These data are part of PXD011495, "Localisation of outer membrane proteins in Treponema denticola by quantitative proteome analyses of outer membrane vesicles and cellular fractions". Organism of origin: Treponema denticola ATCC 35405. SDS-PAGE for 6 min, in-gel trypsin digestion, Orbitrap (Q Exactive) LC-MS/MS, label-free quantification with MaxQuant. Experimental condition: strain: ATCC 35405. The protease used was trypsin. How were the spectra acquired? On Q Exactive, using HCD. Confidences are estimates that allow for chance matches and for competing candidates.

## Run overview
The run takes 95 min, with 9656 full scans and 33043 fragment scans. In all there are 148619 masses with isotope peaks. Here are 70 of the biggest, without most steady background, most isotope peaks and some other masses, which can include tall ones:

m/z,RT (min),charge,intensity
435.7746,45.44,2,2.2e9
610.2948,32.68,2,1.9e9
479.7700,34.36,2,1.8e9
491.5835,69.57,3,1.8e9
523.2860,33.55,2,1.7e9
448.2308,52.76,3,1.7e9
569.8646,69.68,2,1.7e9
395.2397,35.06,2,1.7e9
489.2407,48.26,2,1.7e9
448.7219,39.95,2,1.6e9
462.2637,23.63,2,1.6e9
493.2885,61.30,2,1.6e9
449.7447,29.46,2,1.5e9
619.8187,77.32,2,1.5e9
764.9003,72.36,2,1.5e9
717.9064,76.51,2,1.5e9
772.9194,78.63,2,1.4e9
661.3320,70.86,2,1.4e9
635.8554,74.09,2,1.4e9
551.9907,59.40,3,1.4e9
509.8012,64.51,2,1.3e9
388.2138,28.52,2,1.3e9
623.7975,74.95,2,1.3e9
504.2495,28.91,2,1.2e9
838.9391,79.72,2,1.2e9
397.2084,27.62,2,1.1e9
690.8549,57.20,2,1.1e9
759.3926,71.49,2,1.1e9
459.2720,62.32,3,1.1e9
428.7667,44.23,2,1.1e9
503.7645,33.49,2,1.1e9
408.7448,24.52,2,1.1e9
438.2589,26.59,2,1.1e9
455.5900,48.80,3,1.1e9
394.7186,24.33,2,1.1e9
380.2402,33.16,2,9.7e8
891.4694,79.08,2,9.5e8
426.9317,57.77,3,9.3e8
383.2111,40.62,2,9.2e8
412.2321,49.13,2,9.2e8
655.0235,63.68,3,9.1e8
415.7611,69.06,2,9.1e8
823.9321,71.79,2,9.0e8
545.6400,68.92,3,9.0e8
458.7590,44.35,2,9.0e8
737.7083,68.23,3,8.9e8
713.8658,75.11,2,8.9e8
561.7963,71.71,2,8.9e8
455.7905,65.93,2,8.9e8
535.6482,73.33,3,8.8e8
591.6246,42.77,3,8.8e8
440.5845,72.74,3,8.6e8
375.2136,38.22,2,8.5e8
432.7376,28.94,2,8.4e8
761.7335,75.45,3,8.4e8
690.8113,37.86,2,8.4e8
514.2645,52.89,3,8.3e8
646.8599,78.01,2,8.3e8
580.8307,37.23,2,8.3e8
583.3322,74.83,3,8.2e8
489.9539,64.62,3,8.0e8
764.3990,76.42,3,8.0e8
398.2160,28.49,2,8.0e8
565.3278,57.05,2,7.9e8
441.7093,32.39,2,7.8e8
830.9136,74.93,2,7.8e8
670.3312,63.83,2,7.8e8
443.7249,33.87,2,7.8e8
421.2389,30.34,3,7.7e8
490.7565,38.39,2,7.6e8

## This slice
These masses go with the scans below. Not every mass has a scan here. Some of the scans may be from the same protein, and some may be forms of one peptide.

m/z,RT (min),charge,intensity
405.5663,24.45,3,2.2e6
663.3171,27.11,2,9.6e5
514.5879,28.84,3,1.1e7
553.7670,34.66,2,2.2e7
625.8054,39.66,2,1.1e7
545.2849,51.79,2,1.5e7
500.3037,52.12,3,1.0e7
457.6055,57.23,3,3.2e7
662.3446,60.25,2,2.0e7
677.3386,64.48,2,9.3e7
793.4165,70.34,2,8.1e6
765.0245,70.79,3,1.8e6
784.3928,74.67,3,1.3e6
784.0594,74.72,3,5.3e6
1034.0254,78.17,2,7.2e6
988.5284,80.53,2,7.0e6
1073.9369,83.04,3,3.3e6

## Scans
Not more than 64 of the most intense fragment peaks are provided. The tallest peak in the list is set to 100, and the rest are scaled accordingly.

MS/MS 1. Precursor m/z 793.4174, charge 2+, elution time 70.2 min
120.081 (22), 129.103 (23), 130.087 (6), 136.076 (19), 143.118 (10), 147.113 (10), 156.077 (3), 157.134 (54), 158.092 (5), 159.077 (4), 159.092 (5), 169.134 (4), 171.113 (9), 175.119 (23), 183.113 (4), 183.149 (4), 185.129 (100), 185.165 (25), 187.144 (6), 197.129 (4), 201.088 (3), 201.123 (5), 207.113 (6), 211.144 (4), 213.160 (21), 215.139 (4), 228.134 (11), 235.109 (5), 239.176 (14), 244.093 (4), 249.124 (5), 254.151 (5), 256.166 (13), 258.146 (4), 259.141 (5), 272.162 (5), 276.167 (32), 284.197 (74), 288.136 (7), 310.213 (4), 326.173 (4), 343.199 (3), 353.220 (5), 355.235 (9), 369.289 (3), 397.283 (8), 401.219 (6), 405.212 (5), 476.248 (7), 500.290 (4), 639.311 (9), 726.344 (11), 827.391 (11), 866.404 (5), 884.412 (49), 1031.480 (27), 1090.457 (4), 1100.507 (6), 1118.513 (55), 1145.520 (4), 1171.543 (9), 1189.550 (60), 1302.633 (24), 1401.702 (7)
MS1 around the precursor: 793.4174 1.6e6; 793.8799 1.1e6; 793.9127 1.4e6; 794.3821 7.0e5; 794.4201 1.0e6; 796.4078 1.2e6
Top hit: AIVIASFGTSYAETR (99%)
From: Cobalt chelatase (cbiK, Q73JB9)
Ions assigned: Imm-F at 120.081; Imm-Y at 136.076; a2 at 157.134; y1-NH3 at 158.092; internal AS at 159.077; y1 at 175.119; b2 at 185.129; internal IV-CO at 185.165; internal AE at 201.088; internal SF-CO at 207.113; internal IV at 213.160; internal SF at 235.109; internal IAS-H2O at 254.151; y2-NH3 at 259.141; internal IAS at 272.162; y2 at 276.167; b3 at 284.197; a4 at 369.289; b4 at 397.283; y3 at 405.212; y4 at 476.248; y5 at 639.311; y6 at 726.344; y7 at 827.391; y8-H2O at 866.404; y8 at 884.412; y9 at 1031.480; y10-H2O at 1100.507; y10 at 1118.513; y11-H2O at 1171.543; y11 at 1189.550; y12 at 1302.633; y13 at 1401.702

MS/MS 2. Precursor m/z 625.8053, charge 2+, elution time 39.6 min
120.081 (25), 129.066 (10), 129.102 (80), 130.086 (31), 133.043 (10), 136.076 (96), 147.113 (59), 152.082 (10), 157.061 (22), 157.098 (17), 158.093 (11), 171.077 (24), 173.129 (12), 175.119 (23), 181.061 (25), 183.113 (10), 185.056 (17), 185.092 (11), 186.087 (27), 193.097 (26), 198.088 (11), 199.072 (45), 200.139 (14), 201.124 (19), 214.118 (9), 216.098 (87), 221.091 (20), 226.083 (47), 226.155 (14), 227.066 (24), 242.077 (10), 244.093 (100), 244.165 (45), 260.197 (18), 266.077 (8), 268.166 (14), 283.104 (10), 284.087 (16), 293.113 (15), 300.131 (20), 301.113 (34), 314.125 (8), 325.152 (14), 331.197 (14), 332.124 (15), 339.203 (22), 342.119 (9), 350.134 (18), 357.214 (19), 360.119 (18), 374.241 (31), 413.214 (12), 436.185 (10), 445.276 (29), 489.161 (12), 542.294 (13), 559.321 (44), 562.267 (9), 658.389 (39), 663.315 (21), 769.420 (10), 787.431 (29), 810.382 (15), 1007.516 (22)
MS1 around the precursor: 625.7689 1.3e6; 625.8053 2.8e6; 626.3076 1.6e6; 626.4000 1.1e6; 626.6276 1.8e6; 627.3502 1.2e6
Top hit: NEGYEVNANLK (99%)
From: Cobalt chelatase (cbiK, Q73JB9)
Ions assigned: y1-H2O at 129.102; y1-NH3 at 130.086; Imm-Y at 136.076; y1 at 147.113; internal NA-CO at 158.093; internal NA at 186.087; internal GY-CO at 193.097; internal VN at 214.118; a2 at 216.098; internal GY at 221.091; b2-H2O at 226.083; b2-NH3 at 227.066; b2 at 244.093; y2 at 260.197; b3-H2O at 283.104; b3-NH3 at 284.087; internal YE at 293.113; internal NAN at 300.131; b3 at 301.113; internal EGY-H2O at 332.124; internal EGY at 350.134; y3-NH3 at 357.214; y3 at 374.241; internal NANL at 413.214; y4 at 445.276; y5-NH3 at 542.294; y5 at 559.321; y6 at 658.389; y7-H2O at 769.420; y7 at 787.431; y9 at 1007.516

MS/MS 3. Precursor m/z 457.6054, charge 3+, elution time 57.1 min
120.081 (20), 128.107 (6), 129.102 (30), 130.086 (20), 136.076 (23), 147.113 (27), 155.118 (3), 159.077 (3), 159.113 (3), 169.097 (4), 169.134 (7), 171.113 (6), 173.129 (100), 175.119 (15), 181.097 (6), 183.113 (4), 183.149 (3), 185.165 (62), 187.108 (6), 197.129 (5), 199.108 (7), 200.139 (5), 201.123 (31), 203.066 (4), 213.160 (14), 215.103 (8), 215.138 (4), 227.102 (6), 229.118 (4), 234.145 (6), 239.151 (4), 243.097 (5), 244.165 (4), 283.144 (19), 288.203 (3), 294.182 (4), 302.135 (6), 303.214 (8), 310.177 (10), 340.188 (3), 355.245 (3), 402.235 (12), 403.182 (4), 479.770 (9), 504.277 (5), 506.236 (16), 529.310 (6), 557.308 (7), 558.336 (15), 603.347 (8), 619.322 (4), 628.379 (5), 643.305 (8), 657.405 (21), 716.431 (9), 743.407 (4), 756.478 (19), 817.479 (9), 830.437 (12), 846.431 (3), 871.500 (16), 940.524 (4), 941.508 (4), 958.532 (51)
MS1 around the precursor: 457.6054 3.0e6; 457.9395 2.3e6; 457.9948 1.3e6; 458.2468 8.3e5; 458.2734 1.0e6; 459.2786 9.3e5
Top hit: LVSLSDVVRPASK (99%)
From: Conserved domain protein (TDE_0098, Q73RJ0)
Ions assigned: y1-H2O at 129.102; y1-NH3 at 130.086; y1 at 147.113; a2 at 185.165; b2 at 213.160; y2 at 234.145; internal SDV at 302.135; internal VVR at 355.245; y4 at 402.235; internal SLSD at 403.182; y9²⁺ at 479.770; y5 at 558.336; y6 at 657.405; y7 at 756.478; y8 at 871.500; y9-H2O at 940.524; y9-NH3 at 941.508; y9 at 958.532

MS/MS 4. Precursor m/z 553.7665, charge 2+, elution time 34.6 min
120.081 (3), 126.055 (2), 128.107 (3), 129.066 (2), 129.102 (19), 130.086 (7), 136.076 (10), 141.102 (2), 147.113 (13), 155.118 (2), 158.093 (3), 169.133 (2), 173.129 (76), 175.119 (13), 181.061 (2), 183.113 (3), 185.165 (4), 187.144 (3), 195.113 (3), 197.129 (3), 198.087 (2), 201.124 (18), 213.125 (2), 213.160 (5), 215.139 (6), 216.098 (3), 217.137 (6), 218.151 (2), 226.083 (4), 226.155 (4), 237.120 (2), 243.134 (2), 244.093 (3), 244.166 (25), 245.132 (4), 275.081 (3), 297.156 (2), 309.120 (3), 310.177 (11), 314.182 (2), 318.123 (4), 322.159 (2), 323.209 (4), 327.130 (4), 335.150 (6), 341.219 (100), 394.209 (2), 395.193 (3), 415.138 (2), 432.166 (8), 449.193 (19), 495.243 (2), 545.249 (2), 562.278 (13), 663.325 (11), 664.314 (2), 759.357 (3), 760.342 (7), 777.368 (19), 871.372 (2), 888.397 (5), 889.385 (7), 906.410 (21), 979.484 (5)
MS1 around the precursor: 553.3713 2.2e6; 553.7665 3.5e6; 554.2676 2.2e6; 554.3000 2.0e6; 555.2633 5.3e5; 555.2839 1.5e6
Top hit: SLENTINC[+57.0215]R (99%)
From: Cobalt chelatase (cbiK, Q73JB9)
Ions assigned: y1-NH3 at 158.093; a2 at 173.129; y1 at 175.119; b2-H2O at 183.113; internal TI-CO at 187.144; internal TI-H2O at 197.129; internal NT-H2O at 198.087; b2 at 201.124; internal TI at 215.139; internal NT at 216.098; internal EN-H2O at 226.083; internal LE at 243.134; internal EN at 244.093; internal NC[+57.0215] at 275.081; y2-NH3 at 318.123; y2 at 335.150; y3-NH3 at 432.166; y3 at 449.193; y4 at 562.278; y5 at 663.325; y6-H2O at 759.357; y6-NH3 at 760.342; y6 at 777.368; y7-H2O at 888.397; y7-NH3 at 889.385; y7 at 906.410

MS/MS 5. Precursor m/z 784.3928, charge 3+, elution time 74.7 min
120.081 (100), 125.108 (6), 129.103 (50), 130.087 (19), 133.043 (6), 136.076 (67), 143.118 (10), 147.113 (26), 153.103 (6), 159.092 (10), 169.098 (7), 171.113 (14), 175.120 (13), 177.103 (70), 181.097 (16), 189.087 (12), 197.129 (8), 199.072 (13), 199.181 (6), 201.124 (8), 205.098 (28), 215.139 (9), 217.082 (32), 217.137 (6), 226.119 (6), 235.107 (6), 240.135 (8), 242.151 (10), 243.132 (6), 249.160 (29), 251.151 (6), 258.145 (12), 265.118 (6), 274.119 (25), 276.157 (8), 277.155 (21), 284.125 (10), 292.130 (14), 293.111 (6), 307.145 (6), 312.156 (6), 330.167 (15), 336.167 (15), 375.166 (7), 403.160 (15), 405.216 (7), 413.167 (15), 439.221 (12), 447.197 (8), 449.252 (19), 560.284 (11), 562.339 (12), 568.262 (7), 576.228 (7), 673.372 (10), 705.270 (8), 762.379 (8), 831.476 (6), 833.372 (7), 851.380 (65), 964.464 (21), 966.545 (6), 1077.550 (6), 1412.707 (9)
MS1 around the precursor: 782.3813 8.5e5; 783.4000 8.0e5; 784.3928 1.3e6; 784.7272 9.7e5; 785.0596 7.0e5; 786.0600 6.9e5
Top hit: GFSEIYIQPTHIIPGEEYEK with an M+1 precursor (99%)
From: Cobalt chelatase (cbiK, Q73JB9)
Ions assigned: Imm-F at 120.081; y1-H2O at 129.103; y1-NH3 at 130.087; Imm-Y at 136.076; y1 at 147.113; a2 at 177.103; internal SE-CO at 189.087; internal SE-H2O at 199.072; b2 at 205.098; internal EI-CO at 215.139; internal SE at 217.082; internal QP at 226.119; internal FS at 235.107; internal IQ at 242.151; internal EI at 243.132; internal IY-CO at 249.160; internal HI at 251.151; y2-H2O at 258.145; b3-H2O at 274.119; y2 at 276.157; internal IY at 277.155; internal PGE at 284.125; b3 at 292.130; internal SEI-H2O at 312.156; internal SEI at 330.167; internal PTH at 336.167; b4-H2O at 403.160; internal YIQ at 405.216; internal PGEE at 413.167; y3 at 439.221; internal PTHI at 449.252; internal PTHII at 562.339; y4 at 568.262; internal PGEEY at 576.228; internal PGEEYE at 705.270; y13-NH3²⁺ at 762.379; y7-H2O at 833.372; y7 at 851.380; y8 at 964.464; y9 at 1077.550; y12 at 1412.707

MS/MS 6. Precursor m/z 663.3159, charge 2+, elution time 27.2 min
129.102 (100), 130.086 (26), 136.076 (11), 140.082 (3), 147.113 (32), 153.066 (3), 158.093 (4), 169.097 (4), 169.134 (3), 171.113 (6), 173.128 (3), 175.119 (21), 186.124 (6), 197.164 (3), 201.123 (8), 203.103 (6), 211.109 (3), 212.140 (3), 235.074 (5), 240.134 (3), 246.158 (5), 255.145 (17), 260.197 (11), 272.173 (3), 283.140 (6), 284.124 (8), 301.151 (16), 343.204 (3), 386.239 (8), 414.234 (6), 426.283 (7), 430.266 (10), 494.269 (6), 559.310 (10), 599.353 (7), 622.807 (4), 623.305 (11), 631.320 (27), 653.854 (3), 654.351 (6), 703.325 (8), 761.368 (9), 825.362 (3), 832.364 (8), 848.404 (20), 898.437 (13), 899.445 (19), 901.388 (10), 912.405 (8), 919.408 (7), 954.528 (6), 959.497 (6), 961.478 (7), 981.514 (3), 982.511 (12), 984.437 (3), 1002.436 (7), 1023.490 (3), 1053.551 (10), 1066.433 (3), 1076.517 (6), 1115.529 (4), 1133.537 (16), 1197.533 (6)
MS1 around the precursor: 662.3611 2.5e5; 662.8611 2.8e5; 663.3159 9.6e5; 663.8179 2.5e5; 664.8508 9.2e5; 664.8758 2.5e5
Top hit: KGDLSSDESM[+15.9949]IK (99%)
From: Conserved domain protein (TDE_0098, Q73RJ0)
Ions assigned: y1-H2O at 129.102; y1-NH3 at 130.086; y1 at 147.113; b2-NH3 at 169.097; b2 at 186.124; y2 at 260.197; b3-H2O at 283.140; b3-NH3 at 284.124; b3 at 301.151; a4 at 386.239; b4 at 414.234; y4-CH4SO at 430.266; y4 at 494.269; y5-CH4SO at 559.310; y5 at 623.305; parent-CH4SO²⁺ at 631.320; b7 at 703.325; y7-CH4SO at 761.368; y7 at 825.362; b8 at 832.364; y8-CH4SO at 848.404; b9-H2O at 901.388; y8 at 912.405; b9 at 919.408; y9-CH4SO at 961.478; b10-CH4SO at 1002.436; b10 at 1066.433; y10-CH4SO at 1076.517; b11-CH4SO at 1115.529; y11-CH4SO at 1133.537; y11 at 1197.533

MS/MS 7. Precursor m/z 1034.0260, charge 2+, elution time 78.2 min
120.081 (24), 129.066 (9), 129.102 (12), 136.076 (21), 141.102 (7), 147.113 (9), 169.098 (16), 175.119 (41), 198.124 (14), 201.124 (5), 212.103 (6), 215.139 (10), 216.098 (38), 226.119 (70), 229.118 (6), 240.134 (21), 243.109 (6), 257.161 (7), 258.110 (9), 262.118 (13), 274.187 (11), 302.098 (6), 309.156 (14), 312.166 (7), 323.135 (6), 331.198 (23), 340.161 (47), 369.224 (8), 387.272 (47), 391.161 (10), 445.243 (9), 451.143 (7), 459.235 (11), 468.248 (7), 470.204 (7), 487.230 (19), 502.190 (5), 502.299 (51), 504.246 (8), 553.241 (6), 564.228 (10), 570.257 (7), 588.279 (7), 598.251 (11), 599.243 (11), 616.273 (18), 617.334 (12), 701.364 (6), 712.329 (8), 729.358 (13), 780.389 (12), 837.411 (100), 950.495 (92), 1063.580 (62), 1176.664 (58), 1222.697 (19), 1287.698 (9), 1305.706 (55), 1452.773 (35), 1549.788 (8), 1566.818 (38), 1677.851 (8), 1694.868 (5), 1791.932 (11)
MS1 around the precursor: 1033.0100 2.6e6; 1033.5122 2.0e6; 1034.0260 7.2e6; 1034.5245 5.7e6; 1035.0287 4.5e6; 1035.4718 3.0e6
Top hit: SSTPQNFELIIGYDDIVR (99%)
From: Conserved domain protein (TDE_0098, Q73RJ0)
Ions assigned: Imm-F at 120.081; Imm-Y at 136.076; y1 at 175.119; internal PQ-CO at 198.124; internal DI-CO at 201.124; internal PQ at 226.119; internal DI at 229.118; internal QN at 243.109; y2-NH3 at 257.161; b3-H2O at 258.110; internal NF at 262.118; y2 at 274.187; internal PQN at 340.161; y3 at 387.272; internal NFE at 391.161; internal PQNF at 487.230; y4 at 502.299; internal NFEL at 504.246; b6-NH3 at 598.251; internal PQNFE at 616.273; internal PQNFEL at 729.358; y6 at 780.389; y7 at 837.411; y8 at 950.495; y9 at 1063.580; y10 at 1176.664; y11-H2O at 1287.698; y11 at 1305.706; y12 at 1452.773; y13-NH3 at 1549.788; y13 at 1566.818; y14-NH3 at 1677.851; y14 at 1694.868; y15 at 1791.932

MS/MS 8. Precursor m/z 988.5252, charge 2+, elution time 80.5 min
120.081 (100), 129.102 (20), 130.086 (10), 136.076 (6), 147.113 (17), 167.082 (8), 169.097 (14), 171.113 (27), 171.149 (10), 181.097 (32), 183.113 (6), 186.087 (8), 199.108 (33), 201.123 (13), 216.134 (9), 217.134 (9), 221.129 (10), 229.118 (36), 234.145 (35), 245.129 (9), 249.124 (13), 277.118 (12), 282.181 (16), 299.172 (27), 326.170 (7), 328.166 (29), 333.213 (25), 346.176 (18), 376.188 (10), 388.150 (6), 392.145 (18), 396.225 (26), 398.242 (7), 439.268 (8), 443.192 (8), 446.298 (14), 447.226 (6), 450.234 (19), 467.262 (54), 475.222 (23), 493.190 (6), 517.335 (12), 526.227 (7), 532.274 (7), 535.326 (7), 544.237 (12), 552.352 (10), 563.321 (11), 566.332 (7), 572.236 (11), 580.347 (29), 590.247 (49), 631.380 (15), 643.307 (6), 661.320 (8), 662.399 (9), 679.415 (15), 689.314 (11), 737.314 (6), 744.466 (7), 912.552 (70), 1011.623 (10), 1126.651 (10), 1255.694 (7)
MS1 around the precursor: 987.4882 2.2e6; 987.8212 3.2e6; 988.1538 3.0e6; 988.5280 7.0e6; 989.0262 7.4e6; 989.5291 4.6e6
Top hit: IDFPTFEDVPALNAIVSK (99%)
From: Conserved domain protein (TDE_0098, Q73RJ0)
Ions assigned: Imm-F at 120.081; y1-H2O at 129.102; y1-NH3 at 130.086; y1 at 147.113; a2 at 201.123; y2-H2O at 216.134; b2 at 229.118; y2 at 234.145; internal PAL at 282.181; internal ALN at 299.172; internal FPT-H2O at 328.166; y3 at 333.213; internal FPT at 346.176; b3 at 376.188; internal FED at 392.145; internal PALN at 396.225; internal NAIV at 398.242; y4 at 446.298; internal PALNA at 467.262; internal PTFE at 475.222; y5 at 517.335; internal PALNAI at 580.347; internal PTFED at 590.247; y6 at 631.380; internal PTFEDV at 689.314; y7 at 744.466; y9 at 912.552; y10 at 1011.623; y11 at 1126.651; y12 at 1255.694

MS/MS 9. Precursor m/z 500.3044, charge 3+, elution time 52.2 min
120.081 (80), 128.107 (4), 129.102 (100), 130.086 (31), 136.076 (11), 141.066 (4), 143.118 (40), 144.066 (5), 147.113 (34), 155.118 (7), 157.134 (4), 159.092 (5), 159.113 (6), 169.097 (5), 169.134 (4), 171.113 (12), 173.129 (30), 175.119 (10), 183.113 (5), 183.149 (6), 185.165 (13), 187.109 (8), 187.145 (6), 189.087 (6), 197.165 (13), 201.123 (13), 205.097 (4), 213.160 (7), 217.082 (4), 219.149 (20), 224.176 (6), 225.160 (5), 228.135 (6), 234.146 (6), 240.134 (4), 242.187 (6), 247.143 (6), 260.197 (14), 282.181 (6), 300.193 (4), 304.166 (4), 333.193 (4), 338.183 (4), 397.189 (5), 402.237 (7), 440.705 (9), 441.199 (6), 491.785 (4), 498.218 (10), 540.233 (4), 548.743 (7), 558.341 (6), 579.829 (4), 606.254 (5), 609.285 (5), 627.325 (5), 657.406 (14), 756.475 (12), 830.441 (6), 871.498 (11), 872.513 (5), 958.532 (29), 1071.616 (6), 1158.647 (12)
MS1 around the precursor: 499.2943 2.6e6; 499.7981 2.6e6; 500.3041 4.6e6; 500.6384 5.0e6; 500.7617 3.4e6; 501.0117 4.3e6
Relative to scan 3, the neutral mass is about 128.10 Da heavier. Recurring here: that scan's y1, y2, y4, y5, y6, y7, y8 and y9.
Top hit: KLVSLSDVVRPASK (99%)
From: Conserved domain protein (TDE_0098, Q73RJ0)
Ions assigned: y1-H2O at 129.102; y1-NH3 at 130.086; y1 at 147.113; b2-H2O at 224.176; b2-NH3 at 225.160; y2 at 234.146; b2 at 242.187; internal LVS-H2O at 282.181; internal LVS at 300.193; y4 at 402.237; y5 at 558.341; y11²⁺ at 579.829; y6 at 657.406; y7 at 756.475; y8 at 871.498; y9 at 958.532; y10 at 1071.616; y11 at 1158.647

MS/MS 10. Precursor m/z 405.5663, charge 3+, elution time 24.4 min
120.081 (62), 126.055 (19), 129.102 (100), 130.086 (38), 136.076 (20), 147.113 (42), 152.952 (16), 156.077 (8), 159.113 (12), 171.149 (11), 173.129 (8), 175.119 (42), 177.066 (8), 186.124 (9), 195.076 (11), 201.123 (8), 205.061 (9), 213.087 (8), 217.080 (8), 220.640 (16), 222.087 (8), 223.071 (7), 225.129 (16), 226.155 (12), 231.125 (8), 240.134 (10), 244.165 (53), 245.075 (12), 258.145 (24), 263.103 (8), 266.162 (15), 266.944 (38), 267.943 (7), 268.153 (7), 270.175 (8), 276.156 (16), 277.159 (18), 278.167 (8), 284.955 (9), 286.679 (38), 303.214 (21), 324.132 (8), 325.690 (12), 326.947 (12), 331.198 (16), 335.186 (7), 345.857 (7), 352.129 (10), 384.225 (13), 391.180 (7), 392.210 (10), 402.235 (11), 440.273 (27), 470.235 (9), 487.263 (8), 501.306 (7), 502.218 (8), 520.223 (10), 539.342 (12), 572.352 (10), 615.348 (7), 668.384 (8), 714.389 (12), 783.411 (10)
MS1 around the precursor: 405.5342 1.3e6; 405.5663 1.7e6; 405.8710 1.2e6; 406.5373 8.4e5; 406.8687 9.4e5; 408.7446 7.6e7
Top hit: KRDSINVASPK (99%)
From: Cobalt chelatase (cbiK, Q73JB9)
Ions assigned: y1-H2O at 129.102; y1-NH3 at 130.086; y1 at 147.113; y2-H2O at 226.155; internal VAS-H2O at 240.134; y2 at 244.165; internal VAS at 258.145; y3 at 331.198; y4-H2O at 384.225; y4 at 402.235; b4-NH3 at 470.235; b4 at 487.263; y5 at 501.306; y6 at 615.348; b6 at 714.389

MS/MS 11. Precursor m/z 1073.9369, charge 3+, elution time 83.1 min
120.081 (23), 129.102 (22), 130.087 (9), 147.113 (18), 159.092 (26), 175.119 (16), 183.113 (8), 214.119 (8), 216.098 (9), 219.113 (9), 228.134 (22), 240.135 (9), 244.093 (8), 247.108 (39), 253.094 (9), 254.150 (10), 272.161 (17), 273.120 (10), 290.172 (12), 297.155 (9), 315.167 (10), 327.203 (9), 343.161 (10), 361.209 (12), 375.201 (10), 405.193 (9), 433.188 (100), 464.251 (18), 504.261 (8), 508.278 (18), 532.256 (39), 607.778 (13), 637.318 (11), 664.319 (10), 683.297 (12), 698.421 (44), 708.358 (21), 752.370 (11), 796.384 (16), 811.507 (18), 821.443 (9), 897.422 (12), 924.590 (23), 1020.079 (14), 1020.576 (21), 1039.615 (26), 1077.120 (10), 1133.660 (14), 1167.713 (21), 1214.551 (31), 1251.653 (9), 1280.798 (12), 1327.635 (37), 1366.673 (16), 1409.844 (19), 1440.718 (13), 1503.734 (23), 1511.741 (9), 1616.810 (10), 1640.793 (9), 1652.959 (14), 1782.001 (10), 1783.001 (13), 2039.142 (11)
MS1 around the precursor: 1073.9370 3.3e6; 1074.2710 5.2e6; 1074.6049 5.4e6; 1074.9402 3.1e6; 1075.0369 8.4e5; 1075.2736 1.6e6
Top hit: LNSQGLENVLIGTVEGSVELKDILPILAER (90%)
From: Cobalt chelatase (cbiK, Q73JB9)
Ions assigned: y1 at 175.119; b2 at 228.134; internal IGT-H2O at 254.150; internal IGT at 272.161; internal SQG at 273.120; b3-H2O at 297.155; b3 at 315.167; internal NVL at 327.203; internal ENV at 343.161; y3 at 375.201; y6 at 698.421; y7 at 811.507; y8 at 924.590; y19²⁺ at 1020.079; y19²⁺ iso1 at 1020.576; y9 at 1039.615; y10 at 1167.713; y11 at 1280.798; y12 at 1409.844; y15 at 1652.959; y16 at 1782.001; y16 iso1 at 1783.001; y19 at 2039.142

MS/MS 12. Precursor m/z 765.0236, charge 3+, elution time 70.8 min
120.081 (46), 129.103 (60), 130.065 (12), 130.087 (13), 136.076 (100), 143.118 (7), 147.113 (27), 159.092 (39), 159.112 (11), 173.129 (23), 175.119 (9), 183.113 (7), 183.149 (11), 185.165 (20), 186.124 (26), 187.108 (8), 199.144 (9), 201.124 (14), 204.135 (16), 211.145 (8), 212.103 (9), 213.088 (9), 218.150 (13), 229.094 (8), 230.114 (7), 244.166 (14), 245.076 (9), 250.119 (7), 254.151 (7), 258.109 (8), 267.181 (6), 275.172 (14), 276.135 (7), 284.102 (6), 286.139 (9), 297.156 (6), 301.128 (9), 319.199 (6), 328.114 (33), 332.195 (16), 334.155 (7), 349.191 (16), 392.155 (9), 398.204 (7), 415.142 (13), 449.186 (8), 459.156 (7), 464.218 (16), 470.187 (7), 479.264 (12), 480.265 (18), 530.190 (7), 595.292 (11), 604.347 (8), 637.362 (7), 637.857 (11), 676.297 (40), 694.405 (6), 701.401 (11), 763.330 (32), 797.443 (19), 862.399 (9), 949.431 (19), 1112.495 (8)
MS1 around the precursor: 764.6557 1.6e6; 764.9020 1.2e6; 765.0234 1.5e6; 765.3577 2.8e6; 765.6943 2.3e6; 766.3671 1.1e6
Top hit: GKVTAFWNNYYSVSPDDMAK (99%)
From: Conserved domain protein (TDE_0098, Q73RJ0)
Ions assigned: Imm-F at 120.081; y1-H2O at 129.103; y1-NH3 at 130.087; Imm-Y at 136.076; y1 at 147.113; Imm-W at 159.092; internal SV-CO at 159.112; b2 at 186.124; internal SV at 187.108; y2-NH3 at 201.124; internal PD at 213.088; y2 at 218.150; internal NN at 229.094; b3-H2O at 267.181; internal WN at 301.128; internal PDD at 328.114; internal FW at 334.155; y3 at 349.191; internal NNY at 392.155; internal PDDM at 459.156; y4 at 464.218; internal PDDMA at 530.190; b6 at 604.347; y6 at 676.297; y7 at 763.330; y8 at 862.399; y9 at 949.431; y10 at 1112.495

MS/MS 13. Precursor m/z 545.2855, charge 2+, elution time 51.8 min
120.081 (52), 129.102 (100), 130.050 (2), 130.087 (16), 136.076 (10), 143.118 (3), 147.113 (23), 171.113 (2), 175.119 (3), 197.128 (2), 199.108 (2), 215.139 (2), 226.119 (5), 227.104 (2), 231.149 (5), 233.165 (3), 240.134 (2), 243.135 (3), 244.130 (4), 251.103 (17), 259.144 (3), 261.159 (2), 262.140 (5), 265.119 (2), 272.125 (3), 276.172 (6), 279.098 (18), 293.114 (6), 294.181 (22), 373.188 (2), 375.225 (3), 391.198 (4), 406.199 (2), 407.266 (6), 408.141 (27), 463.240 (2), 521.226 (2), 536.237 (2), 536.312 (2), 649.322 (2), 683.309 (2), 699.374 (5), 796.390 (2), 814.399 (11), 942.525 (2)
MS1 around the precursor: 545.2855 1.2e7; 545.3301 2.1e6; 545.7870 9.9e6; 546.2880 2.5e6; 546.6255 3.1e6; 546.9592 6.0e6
Top hit: FKDYEIFK (99%)
From: Cobalt chelatase (cbiK, Q73JB9)
Ions assigned: Imm-F at 120.081; y1-H2O at 129.102; y1-NH3 at 130.087; Imm-Y at 136.076; y1 at 147.113; internal EI-CO at 215.139; internal IF-CO at 233.165; internal EI at 243.135; internal KD at 244.130; internal DY-CO at 251.103; b2-NH3 at 259.144; internal IF at 261.159; internal YE-CO at 265.119; b2 at 276.172; internal DY at 279.098; internal YE at 293.114; y2 at 294.181; b3-H2O at 373.188; b3 at 391.198; internal YEI at 406.199; y3 at 407.266; internal DYE at 408.141; y7-NH3²⁺ at 463.240; internal DYEI at 521.226; internal KDYE at 536.237; y4 at 536.312; b5 at 683.309; y5 at 699.374; b6 at 796.390; y6 at 814.399

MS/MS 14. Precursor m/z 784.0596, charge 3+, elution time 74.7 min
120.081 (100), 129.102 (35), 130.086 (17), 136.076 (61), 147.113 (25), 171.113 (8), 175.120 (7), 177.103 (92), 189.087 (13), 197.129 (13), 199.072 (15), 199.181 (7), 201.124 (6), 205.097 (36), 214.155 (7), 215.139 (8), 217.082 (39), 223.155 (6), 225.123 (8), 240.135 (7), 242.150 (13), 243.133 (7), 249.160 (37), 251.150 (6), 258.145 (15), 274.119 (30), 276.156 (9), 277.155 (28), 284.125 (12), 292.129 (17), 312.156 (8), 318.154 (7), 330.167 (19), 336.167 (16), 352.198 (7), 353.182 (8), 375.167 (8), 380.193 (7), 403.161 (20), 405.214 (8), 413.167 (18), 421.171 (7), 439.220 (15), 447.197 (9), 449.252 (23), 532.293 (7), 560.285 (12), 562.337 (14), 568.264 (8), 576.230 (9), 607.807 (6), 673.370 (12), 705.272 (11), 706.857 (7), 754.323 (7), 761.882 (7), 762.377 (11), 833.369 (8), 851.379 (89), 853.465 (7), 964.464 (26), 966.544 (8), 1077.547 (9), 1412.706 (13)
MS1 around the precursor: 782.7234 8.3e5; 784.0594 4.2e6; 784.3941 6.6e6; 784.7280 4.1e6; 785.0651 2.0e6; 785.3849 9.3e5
Top hit: GFSEIYIQPTHIIPGEEYEK (99%)
From: Cobalt chelatase (cbiK, Q73JB9)
Ions assigned: Imm-F at 120.081; y1-H2O at 129.102; y1-NH3 at 130.086; Imm-Y at 136.076; y1 at 147.113; a2 at 177.103; internal SE-CO at 189.087; internal SE-H2O at 199.072; b2 at 205.097; internal IQ-CO at 214.155; internal EI-CO at 215.139; internal SE at 217.082; internal HI-CO at 223.155; internal EI-H2O at 225.123; internal IQ at 242.150; internal EI at 243.133; internal IY-CO at 249.160; internal HI at 251.150; y2-H2O at 258.145; b3-H2O at 274.119; y2 at 276.156; internal IY at 277.155; internal PGE at 284.125; b3 at 292.129; internal SEI-H2O at 312.156; internal PTH-H2O at 318.154; internal SEI at 330.167; internal PTH at 336.167; internal THI at 352.198; b4-H2O at 403.161; internal YIQ at 405.214; internal PGEE at 413.167; b4 at 421.171; y3 at 439.220; internal PTHI at 449.252; internal PTHII at 562.337; y4 at 568.264; internal PGEEY at 576.230; y10²⁺ at 607.807; internal PGEEYE at 705.272; y12²⁺ at 706.857; y6 at 754.323; y13-H2O²⁺ at 761.882; y13-NH3²⁺ at 762.377; y7-H2O at 833.369; y7 at 851.379; y8 at 964.464; y9 at 1077.547; y12 at 1412.706

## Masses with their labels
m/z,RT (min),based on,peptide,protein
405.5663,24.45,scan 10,KRDSINVASPK,cbiK
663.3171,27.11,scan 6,KGDLSSDESM[+15.9949]IK,Conserved domain protein (Q73RJ0)
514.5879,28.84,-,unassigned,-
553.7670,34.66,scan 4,SLENTINC[+57.0215]R,cbiK
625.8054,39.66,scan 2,NEGYEVNANLK,cbiK
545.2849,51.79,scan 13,FKDYEIFK,cbiK
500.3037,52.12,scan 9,KLVSLSDVVRPASK,Conserved domain protein (Q73RJ0)
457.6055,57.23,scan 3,LVSLSDVVRPASK,Conserved domain protein (Q73RJ0)
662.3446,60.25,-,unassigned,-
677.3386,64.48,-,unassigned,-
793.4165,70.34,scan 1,AIVIASFGTSYAETR,cbiK
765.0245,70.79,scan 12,GKVTAFWNNYYSVSPDDMAK,Conserved domain protein (Q73RJ0)
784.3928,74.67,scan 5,GFSEIYIQPTHIIPGEEYEK with an M+1 precursor,cbiK
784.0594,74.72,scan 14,GFSEIYIQPTHIIPGEEYEK,cbiK
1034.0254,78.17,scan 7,SSTPQNFELIIGYDDIVR,Conserved domain protein (Q73RJ0)
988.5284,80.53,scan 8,IDFPTFEDVPALNAIVSK,Conserved domain protein (Q73RJ0)
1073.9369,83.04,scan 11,LNSQGLENVLIGTVEGSVELKDILPILAER,cbiK

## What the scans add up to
- Scans 1, 2, 4, 5, 10, 11, 13 and 14: 7 peptides of Cobalt chelatase (cbiK, Q73JB9). These scans cover residues 4-18, 33-40, 53-63, 73-92, 151-180, 216-226 and 241-249 of its 251 residues.
- Scans 3, 6, 7, 8, 9 and 12: 6 peptides of Conserved domain protein (TDE_0098, Q73RJ0). These scans cover residues 55-72, 76-113, 148-161 and 181-192 of its 239 residues.